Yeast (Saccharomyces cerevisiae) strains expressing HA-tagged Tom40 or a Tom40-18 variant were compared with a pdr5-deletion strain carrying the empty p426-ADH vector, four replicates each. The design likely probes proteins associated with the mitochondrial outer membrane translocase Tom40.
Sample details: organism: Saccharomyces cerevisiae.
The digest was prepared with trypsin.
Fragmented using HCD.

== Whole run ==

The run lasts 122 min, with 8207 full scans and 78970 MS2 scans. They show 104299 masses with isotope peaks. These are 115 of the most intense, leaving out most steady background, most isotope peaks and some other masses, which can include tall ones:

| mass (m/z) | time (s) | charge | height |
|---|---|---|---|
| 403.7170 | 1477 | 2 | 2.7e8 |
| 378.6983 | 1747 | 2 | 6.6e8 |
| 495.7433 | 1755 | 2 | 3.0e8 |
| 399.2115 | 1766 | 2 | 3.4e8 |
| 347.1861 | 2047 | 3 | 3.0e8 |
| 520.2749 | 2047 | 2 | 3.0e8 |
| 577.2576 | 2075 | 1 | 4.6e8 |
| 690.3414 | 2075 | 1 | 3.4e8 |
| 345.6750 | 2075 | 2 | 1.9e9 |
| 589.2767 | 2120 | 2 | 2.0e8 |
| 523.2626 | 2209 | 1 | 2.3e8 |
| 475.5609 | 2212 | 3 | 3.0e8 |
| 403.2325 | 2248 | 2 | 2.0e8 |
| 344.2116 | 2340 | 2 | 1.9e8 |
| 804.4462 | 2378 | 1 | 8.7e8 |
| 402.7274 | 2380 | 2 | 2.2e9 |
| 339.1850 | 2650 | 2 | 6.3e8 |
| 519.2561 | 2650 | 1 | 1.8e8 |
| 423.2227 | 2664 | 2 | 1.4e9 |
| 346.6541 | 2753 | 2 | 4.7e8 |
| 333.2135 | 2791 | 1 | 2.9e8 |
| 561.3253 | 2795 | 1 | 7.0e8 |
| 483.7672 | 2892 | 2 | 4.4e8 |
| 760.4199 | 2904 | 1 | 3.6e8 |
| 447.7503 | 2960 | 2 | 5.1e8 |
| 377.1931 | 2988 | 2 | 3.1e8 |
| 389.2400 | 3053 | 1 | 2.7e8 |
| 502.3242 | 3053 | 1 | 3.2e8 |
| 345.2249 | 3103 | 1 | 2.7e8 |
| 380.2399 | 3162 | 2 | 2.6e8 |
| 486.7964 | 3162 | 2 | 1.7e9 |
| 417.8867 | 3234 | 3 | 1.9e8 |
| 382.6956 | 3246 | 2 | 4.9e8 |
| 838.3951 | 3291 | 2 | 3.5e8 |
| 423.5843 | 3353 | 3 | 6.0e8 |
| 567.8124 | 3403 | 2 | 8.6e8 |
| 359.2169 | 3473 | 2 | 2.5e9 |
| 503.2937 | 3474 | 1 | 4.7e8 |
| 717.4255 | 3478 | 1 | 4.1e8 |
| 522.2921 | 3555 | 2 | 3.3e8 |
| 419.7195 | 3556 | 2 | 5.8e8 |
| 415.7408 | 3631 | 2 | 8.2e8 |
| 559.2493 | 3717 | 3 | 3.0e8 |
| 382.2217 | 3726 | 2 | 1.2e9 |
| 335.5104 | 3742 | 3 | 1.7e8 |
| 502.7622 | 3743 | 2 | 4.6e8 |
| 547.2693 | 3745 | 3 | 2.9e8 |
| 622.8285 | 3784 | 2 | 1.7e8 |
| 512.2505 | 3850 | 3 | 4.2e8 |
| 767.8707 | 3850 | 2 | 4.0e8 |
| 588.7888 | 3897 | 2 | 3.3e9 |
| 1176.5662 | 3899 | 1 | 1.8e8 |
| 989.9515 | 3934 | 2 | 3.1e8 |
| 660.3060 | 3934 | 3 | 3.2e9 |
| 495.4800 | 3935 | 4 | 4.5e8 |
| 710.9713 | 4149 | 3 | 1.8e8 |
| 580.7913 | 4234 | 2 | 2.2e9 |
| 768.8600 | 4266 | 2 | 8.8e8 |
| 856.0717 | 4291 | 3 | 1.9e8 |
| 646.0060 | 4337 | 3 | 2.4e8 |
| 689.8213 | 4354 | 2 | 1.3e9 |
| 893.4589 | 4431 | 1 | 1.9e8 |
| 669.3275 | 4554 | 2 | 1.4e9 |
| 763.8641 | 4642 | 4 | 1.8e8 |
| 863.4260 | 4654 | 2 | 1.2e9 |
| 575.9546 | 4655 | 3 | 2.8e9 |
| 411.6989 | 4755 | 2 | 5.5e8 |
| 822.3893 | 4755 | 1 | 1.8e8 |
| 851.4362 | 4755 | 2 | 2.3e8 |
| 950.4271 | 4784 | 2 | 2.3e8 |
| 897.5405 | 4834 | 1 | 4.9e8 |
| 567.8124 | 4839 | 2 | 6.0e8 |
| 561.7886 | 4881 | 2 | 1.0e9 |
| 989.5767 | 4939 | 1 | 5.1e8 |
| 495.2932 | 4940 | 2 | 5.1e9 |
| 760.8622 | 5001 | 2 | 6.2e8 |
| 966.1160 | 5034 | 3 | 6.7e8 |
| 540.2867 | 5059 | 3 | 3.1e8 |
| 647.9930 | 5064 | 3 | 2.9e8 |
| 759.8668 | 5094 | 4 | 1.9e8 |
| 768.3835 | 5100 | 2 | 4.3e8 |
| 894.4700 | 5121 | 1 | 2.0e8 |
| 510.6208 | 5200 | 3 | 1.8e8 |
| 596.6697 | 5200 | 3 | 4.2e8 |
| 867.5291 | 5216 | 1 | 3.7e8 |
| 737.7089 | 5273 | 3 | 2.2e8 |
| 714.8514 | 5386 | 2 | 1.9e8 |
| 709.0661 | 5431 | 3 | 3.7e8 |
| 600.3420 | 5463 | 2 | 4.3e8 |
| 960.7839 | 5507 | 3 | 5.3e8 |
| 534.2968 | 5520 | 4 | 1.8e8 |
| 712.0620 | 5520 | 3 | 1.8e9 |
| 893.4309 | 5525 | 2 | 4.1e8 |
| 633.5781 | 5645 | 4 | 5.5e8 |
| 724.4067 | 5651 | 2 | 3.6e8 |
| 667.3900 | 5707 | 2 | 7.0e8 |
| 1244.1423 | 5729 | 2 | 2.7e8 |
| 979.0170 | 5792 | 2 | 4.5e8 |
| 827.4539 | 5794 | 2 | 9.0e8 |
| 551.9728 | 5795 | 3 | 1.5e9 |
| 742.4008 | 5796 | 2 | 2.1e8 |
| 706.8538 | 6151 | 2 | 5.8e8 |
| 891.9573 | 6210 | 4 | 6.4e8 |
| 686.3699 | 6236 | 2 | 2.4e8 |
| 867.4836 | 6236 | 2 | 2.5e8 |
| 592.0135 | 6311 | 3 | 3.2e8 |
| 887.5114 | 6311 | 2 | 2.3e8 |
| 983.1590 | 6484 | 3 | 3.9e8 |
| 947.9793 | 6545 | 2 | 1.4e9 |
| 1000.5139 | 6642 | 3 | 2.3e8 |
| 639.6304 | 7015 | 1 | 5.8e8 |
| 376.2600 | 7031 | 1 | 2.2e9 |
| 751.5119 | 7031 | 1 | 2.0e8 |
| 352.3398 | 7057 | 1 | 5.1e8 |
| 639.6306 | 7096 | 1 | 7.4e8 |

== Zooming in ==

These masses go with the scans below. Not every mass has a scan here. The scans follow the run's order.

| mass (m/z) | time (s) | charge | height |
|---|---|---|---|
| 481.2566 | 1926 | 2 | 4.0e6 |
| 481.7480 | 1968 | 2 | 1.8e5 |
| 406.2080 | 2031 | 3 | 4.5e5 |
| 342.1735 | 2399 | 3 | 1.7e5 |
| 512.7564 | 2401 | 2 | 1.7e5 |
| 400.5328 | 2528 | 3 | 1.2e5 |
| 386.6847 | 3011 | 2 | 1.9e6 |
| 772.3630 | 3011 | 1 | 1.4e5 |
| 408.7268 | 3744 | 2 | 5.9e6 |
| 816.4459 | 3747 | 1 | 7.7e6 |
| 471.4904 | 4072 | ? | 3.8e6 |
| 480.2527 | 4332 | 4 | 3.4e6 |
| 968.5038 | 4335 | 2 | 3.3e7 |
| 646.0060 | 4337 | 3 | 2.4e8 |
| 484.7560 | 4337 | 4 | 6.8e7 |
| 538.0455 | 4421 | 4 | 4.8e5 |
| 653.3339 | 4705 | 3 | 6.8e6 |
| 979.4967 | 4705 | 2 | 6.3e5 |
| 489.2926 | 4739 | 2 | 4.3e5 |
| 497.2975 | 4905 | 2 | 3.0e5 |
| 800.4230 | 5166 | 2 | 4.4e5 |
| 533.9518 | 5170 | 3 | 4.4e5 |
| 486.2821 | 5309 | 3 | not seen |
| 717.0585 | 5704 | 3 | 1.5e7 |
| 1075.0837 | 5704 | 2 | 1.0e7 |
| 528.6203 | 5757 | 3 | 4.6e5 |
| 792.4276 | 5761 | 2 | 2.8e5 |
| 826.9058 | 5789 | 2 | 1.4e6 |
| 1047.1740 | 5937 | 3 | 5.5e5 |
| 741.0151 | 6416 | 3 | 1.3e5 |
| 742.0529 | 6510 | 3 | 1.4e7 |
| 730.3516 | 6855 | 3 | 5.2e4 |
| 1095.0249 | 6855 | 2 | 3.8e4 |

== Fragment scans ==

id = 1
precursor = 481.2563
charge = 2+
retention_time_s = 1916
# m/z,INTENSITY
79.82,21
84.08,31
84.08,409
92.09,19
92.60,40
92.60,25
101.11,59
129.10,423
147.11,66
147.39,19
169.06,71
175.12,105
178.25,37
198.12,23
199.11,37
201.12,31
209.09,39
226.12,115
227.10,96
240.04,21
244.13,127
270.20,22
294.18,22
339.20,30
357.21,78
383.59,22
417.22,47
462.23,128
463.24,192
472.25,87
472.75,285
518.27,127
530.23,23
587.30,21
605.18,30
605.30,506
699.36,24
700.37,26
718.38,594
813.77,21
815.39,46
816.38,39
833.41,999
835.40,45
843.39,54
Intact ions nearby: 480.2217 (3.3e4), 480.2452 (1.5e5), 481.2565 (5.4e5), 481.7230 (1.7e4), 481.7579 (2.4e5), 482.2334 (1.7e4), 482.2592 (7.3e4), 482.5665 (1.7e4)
Assignments:
y7 833.41
y6 718.38
y5 605.30
imm. K-NH3 84.08
p-NH3 2+ 472.75
b2 244.13
y4 518.27
b2-H2O 226.12
y1 175.12
b2-NH3 227.10
p-H2O 2+ 472.25
b3 357.21
a1 101.11
y3 417.22
y7-NH3 816.38
int LS 201.12
b3-H2O 339.20
Top candidate: KDLSTNQR
Chance of being right: 0.99
Also possible: none close

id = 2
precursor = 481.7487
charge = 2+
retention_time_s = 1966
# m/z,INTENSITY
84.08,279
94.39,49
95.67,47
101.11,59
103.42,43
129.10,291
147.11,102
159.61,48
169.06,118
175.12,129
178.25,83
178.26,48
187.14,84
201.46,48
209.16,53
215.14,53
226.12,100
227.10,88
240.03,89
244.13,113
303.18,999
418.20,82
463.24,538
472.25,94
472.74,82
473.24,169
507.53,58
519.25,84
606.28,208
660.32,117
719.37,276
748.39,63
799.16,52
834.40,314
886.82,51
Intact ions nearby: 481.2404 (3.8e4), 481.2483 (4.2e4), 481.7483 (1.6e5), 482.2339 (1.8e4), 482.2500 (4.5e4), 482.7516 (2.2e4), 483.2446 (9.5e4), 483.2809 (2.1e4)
Compared with scan 1, this peptide measures about 0.98 Da heavier. Shared peaks include that scan's b2 and y1. Moved by the same mass: that scan's y3 to 418.20, y4 to 519.25, y5 to 606.28, y6 to 719.37, y7 to 834.40.
Assignments:
y2 303.18
y7 834.40
imm. K-NH3 84.08
y6 719.37
y5 606.28
p-NH3 2+ 473.24
y1 175.12
b6 660.32
b2 244.13
b2-H2O 226.12
b2-NH3 227.10
y4 519.25
p-H2O 2+ 472.74
y3 418.20
a1 101.11
Top candidate: KDLSTN[+0.9840]QR
Chance of being right: 0.99
Also possible: none close

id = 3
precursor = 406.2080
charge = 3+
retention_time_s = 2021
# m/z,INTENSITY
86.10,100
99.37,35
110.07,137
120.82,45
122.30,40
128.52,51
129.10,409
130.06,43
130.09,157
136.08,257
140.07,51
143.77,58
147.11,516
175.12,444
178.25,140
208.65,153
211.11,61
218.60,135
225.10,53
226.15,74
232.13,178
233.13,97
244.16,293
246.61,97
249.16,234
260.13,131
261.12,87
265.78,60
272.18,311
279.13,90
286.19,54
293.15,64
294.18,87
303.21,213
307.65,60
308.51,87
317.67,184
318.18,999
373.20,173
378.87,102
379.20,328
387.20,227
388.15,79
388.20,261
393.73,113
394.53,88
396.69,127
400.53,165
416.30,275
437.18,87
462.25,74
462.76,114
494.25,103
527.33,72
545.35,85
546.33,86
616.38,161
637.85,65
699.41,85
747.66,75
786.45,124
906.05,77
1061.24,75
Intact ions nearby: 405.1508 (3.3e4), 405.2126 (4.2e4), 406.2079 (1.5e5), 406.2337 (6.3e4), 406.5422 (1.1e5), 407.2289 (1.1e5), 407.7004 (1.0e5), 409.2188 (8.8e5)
Assignments:
y1 175.12
y3 416.30
y2 303.21
p-NH3 3+ 400.53
y5 616.38
y3 2+ 208.65
imm. H 110.07
b4-H2O 2+ 218.60
y7-CH4SO 786.45
y8 2+ 494.25
imm. L/I 86.10
b4-NH3 437.18
y6-CH4SO 699.41
y8-CH4SO 2+ 462.25
y4-H2O 527.33
y2-NH3 286.19
Top candidate: QTHSM[+15.9949]AELKR
Chance of being right: 0.99
Also possible: none close

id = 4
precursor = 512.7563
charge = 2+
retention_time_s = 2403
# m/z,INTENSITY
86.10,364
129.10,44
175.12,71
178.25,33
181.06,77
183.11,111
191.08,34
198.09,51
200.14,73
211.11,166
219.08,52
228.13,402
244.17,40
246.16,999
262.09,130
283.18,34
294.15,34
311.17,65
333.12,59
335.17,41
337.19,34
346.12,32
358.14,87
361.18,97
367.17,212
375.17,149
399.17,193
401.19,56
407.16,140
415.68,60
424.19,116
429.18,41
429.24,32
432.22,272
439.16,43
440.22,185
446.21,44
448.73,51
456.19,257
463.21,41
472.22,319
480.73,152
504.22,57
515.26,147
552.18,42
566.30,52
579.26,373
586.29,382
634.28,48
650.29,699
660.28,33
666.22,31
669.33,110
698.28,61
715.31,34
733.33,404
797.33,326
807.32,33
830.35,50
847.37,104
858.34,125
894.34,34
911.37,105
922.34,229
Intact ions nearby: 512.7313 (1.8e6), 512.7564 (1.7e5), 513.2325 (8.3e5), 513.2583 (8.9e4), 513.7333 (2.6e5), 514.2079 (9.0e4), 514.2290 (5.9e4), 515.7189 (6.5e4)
Assignments:
imm. L/I 86.10
y5 566.30
y1-H2O 129.10
y2 244.17
y4 429.24
b3 346.12
Top candidate: TDELHANPK
Chance of being right: 0.90
Also possible: none close

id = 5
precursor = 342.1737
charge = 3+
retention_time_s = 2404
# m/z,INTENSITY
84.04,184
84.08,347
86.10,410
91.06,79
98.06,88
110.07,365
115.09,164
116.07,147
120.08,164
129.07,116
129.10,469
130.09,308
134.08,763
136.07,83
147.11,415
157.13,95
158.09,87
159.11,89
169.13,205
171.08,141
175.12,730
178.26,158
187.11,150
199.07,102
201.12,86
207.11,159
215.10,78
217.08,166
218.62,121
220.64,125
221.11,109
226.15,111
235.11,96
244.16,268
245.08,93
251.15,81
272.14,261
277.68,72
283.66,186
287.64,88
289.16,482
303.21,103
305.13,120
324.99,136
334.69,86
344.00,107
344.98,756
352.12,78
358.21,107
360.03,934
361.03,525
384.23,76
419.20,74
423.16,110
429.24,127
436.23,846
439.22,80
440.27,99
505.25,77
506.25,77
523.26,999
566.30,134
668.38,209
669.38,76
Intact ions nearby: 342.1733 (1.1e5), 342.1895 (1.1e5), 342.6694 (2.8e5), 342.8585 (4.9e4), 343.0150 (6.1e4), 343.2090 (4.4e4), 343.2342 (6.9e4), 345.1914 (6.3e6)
Same neutral mass as scan 4, at another charge and at about the same time. Shared peaks include scan 4's y2, y4 and y5.
Assignments:
y1-H2O 129.10
y1 147.11
imm. L/I 86.10
imm. H 110.07
imm. K-NH3 84.08
y1-NH3 130.09
y2 244.16
y5 2+ 283.66
imm. E-H2O 84.04
b2 217.08
y5 566.30
y4 429.24
y2-H2O 226.15
y3 358.21
b2-H2O 199.07
Top candidate: TDELHANPK
Chance of being right: 0.99
Also possible: none close

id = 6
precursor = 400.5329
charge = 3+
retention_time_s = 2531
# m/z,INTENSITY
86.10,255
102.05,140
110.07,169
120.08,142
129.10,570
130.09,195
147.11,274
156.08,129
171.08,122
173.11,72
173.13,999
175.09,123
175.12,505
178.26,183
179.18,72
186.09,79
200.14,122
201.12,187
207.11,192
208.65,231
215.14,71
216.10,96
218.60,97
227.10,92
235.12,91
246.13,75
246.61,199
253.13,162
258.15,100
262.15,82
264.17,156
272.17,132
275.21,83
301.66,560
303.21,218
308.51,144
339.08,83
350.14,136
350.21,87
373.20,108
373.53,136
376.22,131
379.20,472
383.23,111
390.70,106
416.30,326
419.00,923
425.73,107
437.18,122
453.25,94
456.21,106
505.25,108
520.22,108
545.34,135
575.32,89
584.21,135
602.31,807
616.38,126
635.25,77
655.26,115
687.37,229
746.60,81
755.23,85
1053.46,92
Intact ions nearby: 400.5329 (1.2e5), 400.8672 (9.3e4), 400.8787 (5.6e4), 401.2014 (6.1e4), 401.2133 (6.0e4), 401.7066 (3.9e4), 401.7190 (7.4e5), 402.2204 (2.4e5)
Against scan 3, this peptide measures about 17.03 Da lighter. The peaks in common include scan 3's y1, y2, y3, y3 2+ and y5.
Assignments:
y1 175.12
p-CH4SO 3+ 379.20
y3 416.30
imm. L/I 86.10
y3 2+ 208.65
y2 303.21
imm. H 110.07
y4-H2O 2+ 264.17
imm. E 102.05
b3 350.14
b5 584.21
y4 545.34
y5 616.38
b4 437.18
y3-NH3 2+ 200.14
b5-CH4SO 520.22
y7 2+ 425.73
Top candidate: [-17.0265]-QTHSM[+15.9949]AELKR
Chance of being right: 0.99
Also possible: none close

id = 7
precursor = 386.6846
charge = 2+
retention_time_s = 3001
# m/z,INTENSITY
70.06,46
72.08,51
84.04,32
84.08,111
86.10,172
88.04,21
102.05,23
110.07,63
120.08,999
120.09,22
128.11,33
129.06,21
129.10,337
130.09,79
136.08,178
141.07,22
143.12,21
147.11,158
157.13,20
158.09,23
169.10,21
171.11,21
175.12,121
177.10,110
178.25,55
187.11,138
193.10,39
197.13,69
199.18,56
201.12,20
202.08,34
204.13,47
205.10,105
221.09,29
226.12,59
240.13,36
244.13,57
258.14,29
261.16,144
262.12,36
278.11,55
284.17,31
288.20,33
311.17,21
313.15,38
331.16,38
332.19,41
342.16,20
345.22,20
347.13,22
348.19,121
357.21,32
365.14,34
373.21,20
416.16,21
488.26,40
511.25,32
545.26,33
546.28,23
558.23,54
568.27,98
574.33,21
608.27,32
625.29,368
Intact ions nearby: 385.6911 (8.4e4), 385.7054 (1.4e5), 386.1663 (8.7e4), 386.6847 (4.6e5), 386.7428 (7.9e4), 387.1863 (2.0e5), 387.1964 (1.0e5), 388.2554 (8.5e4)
Assignments:
imm. F 120.08
y6 625.29
y1-H2O 129.10
imm. Y 136.08
y1 147.11
y2 261.16
y3 348.19
imm. K-NH3 84.08
a2 177.10
b2 205.10
y5 568.27
y1-NH3 130.09
y2-NH3 244.13
int GGY 278.11
int GY-CO 193.10
y3-NH3 331.16
y6 2+ 313.15
b3 262.12
int SN 202.08
int YSN 365.14
y4 511.25
y6-NH3 608.27
int GY 221.09
int YSN-H2O 347.13
Top candidate: FGGYSNK
Chance of being right: 0.99
Also possible: none close

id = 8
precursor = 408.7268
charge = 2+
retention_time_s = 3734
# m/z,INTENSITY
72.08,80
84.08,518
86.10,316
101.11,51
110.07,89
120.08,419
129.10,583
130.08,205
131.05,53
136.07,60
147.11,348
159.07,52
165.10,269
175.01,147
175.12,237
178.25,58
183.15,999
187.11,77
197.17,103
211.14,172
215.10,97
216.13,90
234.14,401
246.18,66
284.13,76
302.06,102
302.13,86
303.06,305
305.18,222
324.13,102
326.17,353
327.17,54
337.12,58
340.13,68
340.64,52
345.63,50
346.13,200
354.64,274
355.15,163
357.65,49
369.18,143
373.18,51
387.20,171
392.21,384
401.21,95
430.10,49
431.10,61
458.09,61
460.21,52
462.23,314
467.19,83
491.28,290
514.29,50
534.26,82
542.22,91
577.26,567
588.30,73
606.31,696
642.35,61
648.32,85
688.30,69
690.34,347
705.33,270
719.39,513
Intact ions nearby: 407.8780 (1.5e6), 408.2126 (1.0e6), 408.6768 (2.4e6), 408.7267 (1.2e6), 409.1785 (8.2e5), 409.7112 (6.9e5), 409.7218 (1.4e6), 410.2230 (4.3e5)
Assignments:
a2 183.15
y6 606.31
y1-H2O 129.10
imm. K-NH3 84.08
y7 719.39
y2 234.14
y4 392.21
b3 326.17
y1 147.11
imm. L/I 86.10
y5 491.28
y3 305.18
y1-NH3 130.08
b2 211.14
int DV 215.10
y2-H2O 216.13
int DVS 302.13
imm. V 72.08
int VS 187.11
y6-H2O 588.30
int SA 159.07
imm. K 101.11
Top candidate: PLDVSASK
Chance of being right: 0.99
Also possible: none close

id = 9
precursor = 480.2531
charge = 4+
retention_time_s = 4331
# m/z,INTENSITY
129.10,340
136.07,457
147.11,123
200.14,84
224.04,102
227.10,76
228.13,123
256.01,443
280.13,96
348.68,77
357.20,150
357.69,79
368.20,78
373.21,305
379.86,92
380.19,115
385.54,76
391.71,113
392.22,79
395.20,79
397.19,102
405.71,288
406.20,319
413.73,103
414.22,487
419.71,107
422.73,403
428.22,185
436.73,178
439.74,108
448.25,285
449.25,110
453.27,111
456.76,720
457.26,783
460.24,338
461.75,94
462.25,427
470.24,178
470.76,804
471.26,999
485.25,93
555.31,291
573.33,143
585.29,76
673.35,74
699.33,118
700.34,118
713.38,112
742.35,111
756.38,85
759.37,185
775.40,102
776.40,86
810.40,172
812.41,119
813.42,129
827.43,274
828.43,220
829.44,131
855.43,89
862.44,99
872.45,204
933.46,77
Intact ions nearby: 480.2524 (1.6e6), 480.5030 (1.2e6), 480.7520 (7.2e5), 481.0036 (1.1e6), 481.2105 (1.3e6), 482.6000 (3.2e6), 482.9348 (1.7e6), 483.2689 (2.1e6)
Assignments:
imm. Y 136.07
y1-H2O 129.10
y4 460.24
y3 373.21
y5-H2O 555.31
b8 872.45
b8-NH3 2+ 428.22
b7 759.37
b8 2+ 436.73
y5 573.33
b16-NH3 2+ 813.42
y1 147.11
b7 2+ 380.19
b7-NH3 742.35
y7-H2O 775.40
y8 862.44
b8-NH3 855.43
y7-NH3 776.40
y9 933.46
b13 2+ 673.35
Top candidate: KGSKEDNLIAS[-18.0106]GYLSPEK
Chance of being right: 0.35
Also possible: none close

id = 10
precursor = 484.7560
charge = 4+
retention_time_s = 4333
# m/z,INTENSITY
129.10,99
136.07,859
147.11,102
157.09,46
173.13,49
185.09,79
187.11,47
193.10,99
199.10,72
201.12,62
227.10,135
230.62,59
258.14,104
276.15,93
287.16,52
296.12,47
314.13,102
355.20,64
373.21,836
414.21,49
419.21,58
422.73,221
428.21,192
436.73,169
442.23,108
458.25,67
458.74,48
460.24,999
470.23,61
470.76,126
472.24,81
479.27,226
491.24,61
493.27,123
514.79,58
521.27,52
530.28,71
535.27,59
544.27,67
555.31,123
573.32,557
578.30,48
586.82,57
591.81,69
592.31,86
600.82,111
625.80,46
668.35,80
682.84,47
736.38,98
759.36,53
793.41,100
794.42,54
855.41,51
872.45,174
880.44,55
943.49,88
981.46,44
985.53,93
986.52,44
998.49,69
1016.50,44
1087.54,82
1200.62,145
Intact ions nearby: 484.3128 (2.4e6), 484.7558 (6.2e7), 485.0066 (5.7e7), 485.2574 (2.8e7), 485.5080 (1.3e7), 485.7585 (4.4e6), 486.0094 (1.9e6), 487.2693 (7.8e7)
Assignments:
y4 460.24
imm. Y 136.07
y3 373.21
y5 573.32
b8-NH3 2+ 428.21
b8 872.45
b8 2+ 436.73
b12 1200.62
int PE 227.10
y5-H2O 555.31
b9 2+ 493.27
b12 2+ 600.82
y4-H2O 442.23
y2-H2O 258.14
y1 147.11
int SPE 314.13
y7 793.41
y1-H2O 129.10
y6 736.38
y2 276.15
b9 985.53
b12-H2O 2+ 13C 592.31
int SP 185.09
b12-H2O 2+ 591.81
y3-H2O 355.20
int LS 201.12
y4 2+ 230.62
y8 880.44
b7 759.36
y5 2+ 287.16
b8-NH3 855.41
int LS-CO 173.13
int SPE-H2O 296.12
y3 2+ 187.11
int SP-CO 157.09
Top candidate: KGSKEDNLIASGYLSPEK
Chance of being right: 0.99
Also possible: none close

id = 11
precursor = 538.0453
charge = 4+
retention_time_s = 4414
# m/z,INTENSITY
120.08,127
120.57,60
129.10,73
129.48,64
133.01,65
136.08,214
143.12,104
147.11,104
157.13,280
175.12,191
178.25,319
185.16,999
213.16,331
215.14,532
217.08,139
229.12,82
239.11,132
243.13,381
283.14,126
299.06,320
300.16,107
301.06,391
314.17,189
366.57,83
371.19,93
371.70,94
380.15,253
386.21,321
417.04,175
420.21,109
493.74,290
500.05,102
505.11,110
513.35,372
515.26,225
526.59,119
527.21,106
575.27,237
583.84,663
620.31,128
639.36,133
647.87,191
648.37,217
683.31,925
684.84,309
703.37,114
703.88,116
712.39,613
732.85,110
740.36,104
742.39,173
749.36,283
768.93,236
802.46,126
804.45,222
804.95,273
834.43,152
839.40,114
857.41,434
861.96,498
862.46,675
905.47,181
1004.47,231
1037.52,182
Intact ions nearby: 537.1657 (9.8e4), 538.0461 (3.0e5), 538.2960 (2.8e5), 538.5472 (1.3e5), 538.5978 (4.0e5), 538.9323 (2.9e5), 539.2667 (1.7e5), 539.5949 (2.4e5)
Assignments:
y15 2+ 13C 862.46
y10 2+ 583.84
y12 2+ 712.39
a2 215.14
y15 2+ 861.96
b2 243.13
y4 513.35
y14 2+ 13C 804.95
y13 2+ 768.93
y14 2+ 804.45
y11 2+ 13C 648.37
y11 2+ 647.87
y1 175.12
b3 314.17
y12-NH3 2+ 703.88
int AID 300.16
int IEQ 371.19
Top candidate: LEAIDAIEQPSRPTDKPLR
Chance of being right: 0.99
Also possible: none close

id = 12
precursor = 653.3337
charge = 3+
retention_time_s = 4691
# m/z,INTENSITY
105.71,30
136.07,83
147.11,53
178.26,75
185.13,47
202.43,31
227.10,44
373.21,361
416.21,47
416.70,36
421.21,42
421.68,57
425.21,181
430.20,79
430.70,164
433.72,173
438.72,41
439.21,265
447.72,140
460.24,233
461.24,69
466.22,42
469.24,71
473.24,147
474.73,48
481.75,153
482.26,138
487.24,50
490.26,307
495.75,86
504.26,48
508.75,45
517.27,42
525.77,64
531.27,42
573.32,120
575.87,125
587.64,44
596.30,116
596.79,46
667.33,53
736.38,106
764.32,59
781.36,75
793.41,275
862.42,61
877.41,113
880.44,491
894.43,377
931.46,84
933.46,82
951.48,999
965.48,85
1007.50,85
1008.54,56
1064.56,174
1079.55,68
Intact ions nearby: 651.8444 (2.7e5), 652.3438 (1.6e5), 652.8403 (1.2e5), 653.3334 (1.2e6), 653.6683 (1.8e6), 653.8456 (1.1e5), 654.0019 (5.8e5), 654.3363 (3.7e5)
Compared with scan 10, this peptide measures about 21.98 Da heavier. The peaks in common include that scan's y1, y3, y4, y5, y6, y7 and y8. Moved by the same mass, divided by the ion's charge: that scan's b7 to 781.36, b8 to 894.43, b8 2+ to 447.72, b9 to 1007.50, b9 2+ to 504.26.
Assignments:
y9 951.48
y8 880.44
b8 894.43
y3 373.21
y7 793.41
b8-NH3 2+ 439.21
y4 460.24
y10 1064.56
b8 2+ 447.72
y5 573.32
b8-NH3 877.41
y6 736.38
b9-NH3 2+ 495.75
b9 1007.50
imm. Y 136.07
y9-H2O 933.46
b7 781.36
int YLSP 461.24
y8-H2O 862.42
b7-NH3 764.32
y1 147.11
b9 2+ 504.26
int IA 185.13
int PE 227.10
b10-NH3 2+ 531.27
b8-H2O 2+ 438.72
Top candidate: KGSKEDNLIASGYLSPEK with a sodium ion in place of a proton (+21.982 Da); the site is not settled
Chance of being right: 0.90
Also possible: none close

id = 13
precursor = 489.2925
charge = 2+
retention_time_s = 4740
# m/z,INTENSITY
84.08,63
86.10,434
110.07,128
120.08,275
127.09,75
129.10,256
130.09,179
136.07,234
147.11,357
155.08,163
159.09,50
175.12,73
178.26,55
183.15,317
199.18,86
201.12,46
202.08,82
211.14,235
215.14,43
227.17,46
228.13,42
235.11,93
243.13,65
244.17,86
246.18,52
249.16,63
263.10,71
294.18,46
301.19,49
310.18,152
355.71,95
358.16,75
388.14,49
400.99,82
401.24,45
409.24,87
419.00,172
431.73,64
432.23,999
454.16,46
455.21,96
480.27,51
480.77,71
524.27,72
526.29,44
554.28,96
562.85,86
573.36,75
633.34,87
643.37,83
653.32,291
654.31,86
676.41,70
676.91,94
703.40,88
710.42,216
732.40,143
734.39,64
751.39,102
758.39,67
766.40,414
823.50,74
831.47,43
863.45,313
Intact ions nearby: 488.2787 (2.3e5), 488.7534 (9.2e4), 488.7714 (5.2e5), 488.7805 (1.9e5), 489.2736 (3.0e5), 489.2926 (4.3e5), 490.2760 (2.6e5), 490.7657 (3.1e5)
Assignments:
imm. L/I 86.10
y1 147.11
y1-H2O 129.10
y6 710.42
y1-NH3 130.09
b2 155.08
b7 732.40
imm. H 110.07
y6 2+ 355.71
b6 633.34
a2 127.09
y5 573.36
y7 823.50
imm. K-NH3 84.08
y2 246.18
b8 831.47
Top candidate: GPIHLDVVK
Chance of being right: 0.99
Also possible: none close

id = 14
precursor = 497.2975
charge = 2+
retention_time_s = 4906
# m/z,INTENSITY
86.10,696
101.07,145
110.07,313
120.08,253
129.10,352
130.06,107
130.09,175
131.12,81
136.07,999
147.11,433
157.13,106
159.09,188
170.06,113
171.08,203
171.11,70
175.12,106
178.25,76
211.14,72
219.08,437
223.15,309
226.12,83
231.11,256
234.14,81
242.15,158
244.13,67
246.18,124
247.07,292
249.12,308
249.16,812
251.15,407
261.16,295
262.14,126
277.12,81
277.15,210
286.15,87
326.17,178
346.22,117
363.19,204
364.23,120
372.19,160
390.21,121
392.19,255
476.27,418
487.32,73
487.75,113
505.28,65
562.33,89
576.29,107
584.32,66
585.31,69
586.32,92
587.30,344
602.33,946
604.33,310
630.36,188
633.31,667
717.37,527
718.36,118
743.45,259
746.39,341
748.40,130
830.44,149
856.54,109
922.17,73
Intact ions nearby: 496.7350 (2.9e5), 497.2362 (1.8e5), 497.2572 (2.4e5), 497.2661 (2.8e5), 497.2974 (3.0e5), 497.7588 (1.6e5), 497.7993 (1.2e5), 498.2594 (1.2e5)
Assignments:
imm. L/I 86.10
y1 147.11
b2 251.15
y1-H2O 129.10
imm. H 110.07
a2 223.15
y6 743.45
imm. W 159.09
y5 630.36
y1-NH3 130.09
b6 748.40
y2 246.18
b3 364.23
b3-H2O 346.22
y7 856.54
b5 562.33
Top candidate: HLLPTWVK
Chance of being right: 0.99
Also possible: none close

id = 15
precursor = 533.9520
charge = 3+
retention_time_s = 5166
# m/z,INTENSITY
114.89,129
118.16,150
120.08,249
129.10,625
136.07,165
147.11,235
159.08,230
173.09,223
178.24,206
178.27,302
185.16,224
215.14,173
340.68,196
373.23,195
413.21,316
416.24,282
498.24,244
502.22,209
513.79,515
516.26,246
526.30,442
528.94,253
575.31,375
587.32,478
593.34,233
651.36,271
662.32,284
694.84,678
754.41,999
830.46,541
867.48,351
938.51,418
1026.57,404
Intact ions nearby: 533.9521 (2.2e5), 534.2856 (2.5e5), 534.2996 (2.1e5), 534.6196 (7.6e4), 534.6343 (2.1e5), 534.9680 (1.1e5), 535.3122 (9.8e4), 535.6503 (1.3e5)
Assignments:
y6 754.41
y1-H2O 129.10
y4 526.30
y8 938.51
y7 867.48
y3 413.21
b7 662.32
y1 147.11
b2 159.08
Top candidate: TGM[+15.9949]LTAAAIEVLHEK
Chance of being right: 0.99
Also possible: none close

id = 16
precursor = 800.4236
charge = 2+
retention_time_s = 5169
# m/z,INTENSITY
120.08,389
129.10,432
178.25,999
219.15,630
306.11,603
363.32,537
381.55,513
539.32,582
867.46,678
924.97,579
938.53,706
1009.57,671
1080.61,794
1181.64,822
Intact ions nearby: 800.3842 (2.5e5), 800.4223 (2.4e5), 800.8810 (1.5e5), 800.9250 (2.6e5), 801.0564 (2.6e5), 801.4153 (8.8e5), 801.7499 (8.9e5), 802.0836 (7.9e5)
Assignments:
y11 1181.64
y10 1080.61
y8 938.53
y9 1009.57
b3 306.11
y1-H2O 129.10
Top candidate: TGM[+15.9949]LTAAAIEVLHEK
Chance of being right: 0.90
Also possible: none close

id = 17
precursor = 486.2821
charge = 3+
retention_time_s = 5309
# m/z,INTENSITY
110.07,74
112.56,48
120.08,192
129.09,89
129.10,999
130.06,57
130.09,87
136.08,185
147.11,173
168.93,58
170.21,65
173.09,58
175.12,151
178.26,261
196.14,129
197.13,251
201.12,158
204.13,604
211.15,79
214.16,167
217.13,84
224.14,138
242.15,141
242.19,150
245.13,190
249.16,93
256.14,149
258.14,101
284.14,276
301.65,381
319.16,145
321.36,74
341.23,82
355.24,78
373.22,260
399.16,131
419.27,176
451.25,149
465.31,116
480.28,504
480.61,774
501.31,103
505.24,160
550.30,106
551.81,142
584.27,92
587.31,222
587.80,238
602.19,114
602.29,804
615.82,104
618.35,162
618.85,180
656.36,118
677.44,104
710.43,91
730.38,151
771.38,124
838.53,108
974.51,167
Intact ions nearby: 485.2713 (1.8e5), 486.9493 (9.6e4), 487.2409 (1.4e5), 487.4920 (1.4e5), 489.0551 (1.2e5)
Assignments:
y1-H2O 129.10
y5 602.29
p-NH3 3+ 480.61
y2 204.13
p-H2O 3+ 480.28
y5 2+ 301.65
int PW 284.14
int KPF 373.22
imm. F 120.08
int PF 245.13
b10-H2O 2+ 13C 618.85
b7-H2O 2+ 419.27
y1 147.11
a2 214.16
y8 974.51
b10-H2O 2+ 618.35
y4 505.24
y6 730.38
int LK 242.19
int PW-CO 256.14
y3 319.16
y9 2+ 551.81
b2 242.15
b2-H2O 224.14
int PWD 399.16
int PFKPWD 771.38
b4-H2O 465.31
y1-NH3 130.09
int PF-CO 217.13
b3 355.24
Top candidate: QLLKPFKPWDGK
Chance of being right: 0.99
Also possible: none close

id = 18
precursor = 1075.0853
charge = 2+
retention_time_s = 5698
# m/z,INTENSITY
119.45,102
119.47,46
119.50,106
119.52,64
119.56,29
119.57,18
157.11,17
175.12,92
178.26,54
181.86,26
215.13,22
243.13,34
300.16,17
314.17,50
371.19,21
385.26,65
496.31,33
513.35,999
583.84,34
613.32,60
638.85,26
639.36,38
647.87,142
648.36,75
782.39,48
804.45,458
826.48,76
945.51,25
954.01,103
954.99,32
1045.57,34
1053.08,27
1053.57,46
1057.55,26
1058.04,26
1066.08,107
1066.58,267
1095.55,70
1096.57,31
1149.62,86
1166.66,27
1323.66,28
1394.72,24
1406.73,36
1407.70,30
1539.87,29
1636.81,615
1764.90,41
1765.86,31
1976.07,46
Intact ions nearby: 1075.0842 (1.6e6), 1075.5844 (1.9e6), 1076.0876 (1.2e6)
Same neutral mass as scan 11, in a different charge state, but 21 min later. Recurring here: scan 11's b2, b3, y1, y4, y10 2+, y11 2+ and y14 2+.
Assignments:
y4 513.35
b15 1636.81
y14 2+ 804.45
p-NH3 2+ 1066.58
y11 2+ 647.87
p-H2O 2+ 1066.08
y17 2+ 954.01
y1 175.12
y10-NH3 1149.62
y7 826.48
y3 385.26
b6 613.32
b3 314.17
b16 1764.90
y11-NH3 2+ 639.36
y12-NH3 1406.73
b2 243.13
y10 2+ 583.84
y10 1166.66
y11-H2O 2+ 638.85
y17-NH3 2+ 945.51
y1-H2O 157.11
Top candidate: LEAIDAIEQPSRPTDKPLR
Chance of being right: 0.99
Also possible: none close

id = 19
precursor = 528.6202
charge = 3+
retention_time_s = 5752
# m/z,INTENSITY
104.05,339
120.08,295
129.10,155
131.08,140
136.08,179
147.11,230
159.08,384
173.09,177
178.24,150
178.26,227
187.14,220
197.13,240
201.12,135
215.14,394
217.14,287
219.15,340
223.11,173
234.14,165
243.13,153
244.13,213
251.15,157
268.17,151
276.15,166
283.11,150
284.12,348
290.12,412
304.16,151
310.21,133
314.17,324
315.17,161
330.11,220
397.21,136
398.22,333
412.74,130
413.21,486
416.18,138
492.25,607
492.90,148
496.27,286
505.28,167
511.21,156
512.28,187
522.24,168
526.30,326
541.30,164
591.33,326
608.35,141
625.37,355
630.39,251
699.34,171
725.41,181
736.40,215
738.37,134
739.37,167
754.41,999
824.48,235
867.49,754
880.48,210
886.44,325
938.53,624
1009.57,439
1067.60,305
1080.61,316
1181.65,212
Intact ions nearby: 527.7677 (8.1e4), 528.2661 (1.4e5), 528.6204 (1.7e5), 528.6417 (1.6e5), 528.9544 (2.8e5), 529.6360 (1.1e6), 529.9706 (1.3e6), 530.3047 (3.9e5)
Relative to scan 16, the neutral mass is about 15.99 Da lighter. Shared peaks include scan 16's y8, y9, y10 and y11. Shifted by that mass: scan 16's b3 to 290.12.
Assignments:
y6 754.41
y7 867.49
y8 938.53
y3 413.21
y9 1009.57
b3 290.12
int LT 215.14
b2 159.08
y5 625.37
imm. M 104.05
y4 526.30
y11 2+ 591.33
int AIE 314.17
y10 1080.61
int LT-H2O 197.13
y1 147.11
int LT-CO 187.14
y6-H2O 736.40
int TAA 244.13
y11 1181.65
int TA 173.09
b8-H2O 699.34
y9 2+ 505.28
y2 276.15
int TAAA 315.17
int LH 251.15
y1-H2O 129.10
int IE 243.13
a2 131.08
Top candidate: TGMLTAAAIEVLHEK
Chance of being right: 0.99
Also possible: none close

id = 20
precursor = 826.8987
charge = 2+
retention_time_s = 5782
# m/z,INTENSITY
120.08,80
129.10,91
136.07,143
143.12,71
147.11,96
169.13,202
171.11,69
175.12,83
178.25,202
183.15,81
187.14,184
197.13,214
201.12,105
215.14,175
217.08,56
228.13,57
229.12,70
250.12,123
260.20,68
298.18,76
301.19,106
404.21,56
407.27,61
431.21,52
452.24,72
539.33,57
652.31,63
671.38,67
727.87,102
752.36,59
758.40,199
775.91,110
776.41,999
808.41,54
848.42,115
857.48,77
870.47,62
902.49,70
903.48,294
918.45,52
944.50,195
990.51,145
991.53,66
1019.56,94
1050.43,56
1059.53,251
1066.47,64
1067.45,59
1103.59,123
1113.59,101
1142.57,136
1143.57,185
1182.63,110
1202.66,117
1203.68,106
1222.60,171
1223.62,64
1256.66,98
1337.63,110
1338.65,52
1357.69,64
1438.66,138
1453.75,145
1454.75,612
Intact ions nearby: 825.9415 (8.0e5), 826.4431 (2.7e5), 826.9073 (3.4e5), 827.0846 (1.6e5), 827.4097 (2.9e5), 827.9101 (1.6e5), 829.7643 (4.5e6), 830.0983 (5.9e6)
Assignments:
y9 1059.53
b2-H2O 197.13
y6 758.40
y8 944.50
a2 187.14
b2 215.14
y10 1222.60
imm. Y 136.07
y12 1438.66
y11 1337.63
y1 147.11
y1-H2O 129.10
imm. F 120.08
y7 857.48
b3-H2O 298.18
y2 260.20
y5 671.38
y3 407.27
b4 431.21
Top candidate: LTTDYDSVSTYFIK
Chance of being right: 0.90
Also possible: none close

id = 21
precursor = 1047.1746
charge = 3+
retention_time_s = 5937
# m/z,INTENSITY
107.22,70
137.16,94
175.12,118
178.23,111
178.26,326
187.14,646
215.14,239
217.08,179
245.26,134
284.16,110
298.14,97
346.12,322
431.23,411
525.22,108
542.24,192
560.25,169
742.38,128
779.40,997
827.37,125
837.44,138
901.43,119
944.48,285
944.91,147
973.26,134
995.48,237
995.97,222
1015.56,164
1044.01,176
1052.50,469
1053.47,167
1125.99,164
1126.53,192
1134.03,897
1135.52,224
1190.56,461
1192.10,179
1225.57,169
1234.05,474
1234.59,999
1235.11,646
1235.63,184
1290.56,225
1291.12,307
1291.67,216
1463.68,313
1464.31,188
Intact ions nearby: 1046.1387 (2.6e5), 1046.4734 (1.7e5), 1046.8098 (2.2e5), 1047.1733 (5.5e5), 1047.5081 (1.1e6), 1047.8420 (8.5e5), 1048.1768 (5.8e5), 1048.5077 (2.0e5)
Assignments:
b11-NH3 1234.59
y13 2+ 779.40
y19 2+ 1134.03
a2 187.14
y18 2+ 1052.50
y20 2+ 1190.56
y3 431.23
int SEE 346.12
y7 944.48
b2 215.14
y17 2+ 995.48
b5-H2O 542.24
int SE 217.08
b5 560.25
y21-NH3 2+ 1225.57
y12-NH3 2+ 742.38
y15 2+ 901.43
y1 175.12
b3-H2O 284.16
Top candidate: TISEELSIYNTSEDGIQTVDELRDQQR
Chance of being right: 0.90
Also possible: none close

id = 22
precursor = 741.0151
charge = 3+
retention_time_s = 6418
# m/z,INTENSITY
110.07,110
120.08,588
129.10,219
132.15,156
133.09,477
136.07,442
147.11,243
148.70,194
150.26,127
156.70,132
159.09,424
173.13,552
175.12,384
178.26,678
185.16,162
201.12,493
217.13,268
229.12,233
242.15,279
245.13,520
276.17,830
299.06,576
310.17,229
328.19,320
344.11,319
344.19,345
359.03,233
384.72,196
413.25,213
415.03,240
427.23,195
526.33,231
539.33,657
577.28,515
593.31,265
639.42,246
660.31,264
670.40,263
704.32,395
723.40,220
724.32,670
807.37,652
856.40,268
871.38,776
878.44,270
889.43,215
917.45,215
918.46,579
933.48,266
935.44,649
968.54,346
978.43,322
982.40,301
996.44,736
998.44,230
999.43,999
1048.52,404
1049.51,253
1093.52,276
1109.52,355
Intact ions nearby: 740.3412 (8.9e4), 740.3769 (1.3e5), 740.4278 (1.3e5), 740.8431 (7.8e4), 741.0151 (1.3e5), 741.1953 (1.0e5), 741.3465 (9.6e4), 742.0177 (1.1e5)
Assignments:
y7 999.43
y2 276.17
y6 871.38
b8 996.44
y5 724.32
y6-CH4SO 807.37
y7-CH4SO 935.44
imm. F 120.08
y4 577.28
imm. Y 136.07
imm. W 159.09
y8-CH4SO 1048.52
b6 704.32
y1 175.12
b9 1109.52
b8-H2O 978.43
int VLD 328.19
y7-NH3 982.40
y5-CH4SO 660.31
Top candidate: QVLDM[+15.9949]TYELIQFM[+15.9949]WDTR
Chance of being right: 0.99
Also possible: none close

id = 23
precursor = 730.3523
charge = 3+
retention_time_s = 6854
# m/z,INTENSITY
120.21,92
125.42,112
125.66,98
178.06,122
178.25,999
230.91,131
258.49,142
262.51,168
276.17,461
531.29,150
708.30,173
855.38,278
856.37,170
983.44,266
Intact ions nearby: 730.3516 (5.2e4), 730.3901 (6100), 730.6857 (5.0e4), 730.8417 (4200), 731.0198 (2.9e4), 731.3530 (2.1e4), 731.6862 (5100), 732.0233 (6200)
Assignments:
y2 276.17
y6 855.38
y7 983.44
y5 708.30
Top candidate: QVLDMTYELIQFMWDTR
Chance of being right: 0.90
Also possible: none close

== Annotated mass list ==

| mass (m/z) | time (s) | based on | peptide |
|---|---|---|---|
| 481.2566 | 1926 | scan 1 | KDLSTNQR |
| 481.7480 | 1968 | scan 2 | KDLSTN[+0.9840]QR |
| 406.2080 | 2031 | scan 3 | QTHSM[+15.9949]AELKR |
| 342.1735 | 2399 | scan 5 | TDELHANPK |
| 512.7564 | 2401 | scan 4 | TDELHANPK |
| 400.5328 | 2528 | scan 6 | [-17.0265]-QTHSM[+15.9949]AELKR |
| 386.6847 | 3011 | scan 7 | FGGYSNK |
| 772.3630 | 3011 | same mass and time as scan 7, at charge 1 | FGGYSNK |
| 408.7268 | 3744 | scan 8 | PLDVSASK |
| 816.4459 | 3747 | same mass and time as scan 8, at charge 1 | PLDVSASK |
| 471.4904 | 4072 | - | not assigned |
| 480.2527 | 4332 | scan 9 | KGSKEDNLIAS[-18.0106]GYLSPEK (only a guess) |
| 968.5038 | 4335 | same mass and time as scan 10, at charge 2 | KGSKEDNLIASGYLSPEK |
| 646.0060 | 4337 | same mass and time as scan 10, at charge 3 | KGSKEDNLIASGYLSPEK |
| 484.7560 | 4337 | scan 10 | KGSKEDNLIASGYLSPEK |
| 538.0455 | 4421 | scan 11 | LEAIDAIEQPSRPTDKPLR |
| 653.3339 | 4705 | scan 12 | KGSKEDNLIASGYLSPEK plus a sodium ion in place of a proton (+21.982 Da), site not determined |
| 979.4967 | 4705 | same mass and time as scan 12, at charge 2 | KGSKEDNLIASGYLSPEK with a sodium ion in place of a proton (+21.982 Da) (unlocalised) |
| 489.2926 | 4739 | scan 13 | GPIHLDVVK |
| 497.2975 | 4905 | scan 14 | HLLPTWVK |
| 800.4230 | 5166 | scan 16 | TGM[+15.9949]LTAAAIEVLHEK |
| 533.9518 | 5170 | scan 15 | TGM[+15.9949]LTAAAIEVLHEK |
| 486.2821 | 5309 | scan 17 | QLLKPFKPWDGK |
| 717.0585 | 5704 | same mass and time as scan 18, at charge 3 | LEAIDAIEQPSRPTDKPLR |
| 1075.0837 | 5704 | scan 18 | LEAIDAIEQPSRPTDKPLR |
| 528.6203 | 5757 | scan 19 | TGMLTAAAIEVLHEK |
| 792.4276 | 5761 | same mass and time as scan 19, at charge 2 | TGMLTAAAIEVLHEK |
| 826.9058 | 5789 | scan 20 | LTTDYDSVSTYFIK |
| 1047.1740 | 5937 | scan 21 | TISEELSIYNTSEDGIQTVDELRDQQR |
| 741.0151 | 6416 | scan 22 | QVLDM[+15.9949]TYELIQFM[+15.9949]WDTR |
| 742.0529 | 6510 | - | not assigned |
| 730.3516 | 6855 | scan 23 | QVLDMTYELIQFMWDTR |
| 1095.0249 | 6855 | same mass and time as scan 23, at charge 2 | QVLDMTYELIQFMWDTR |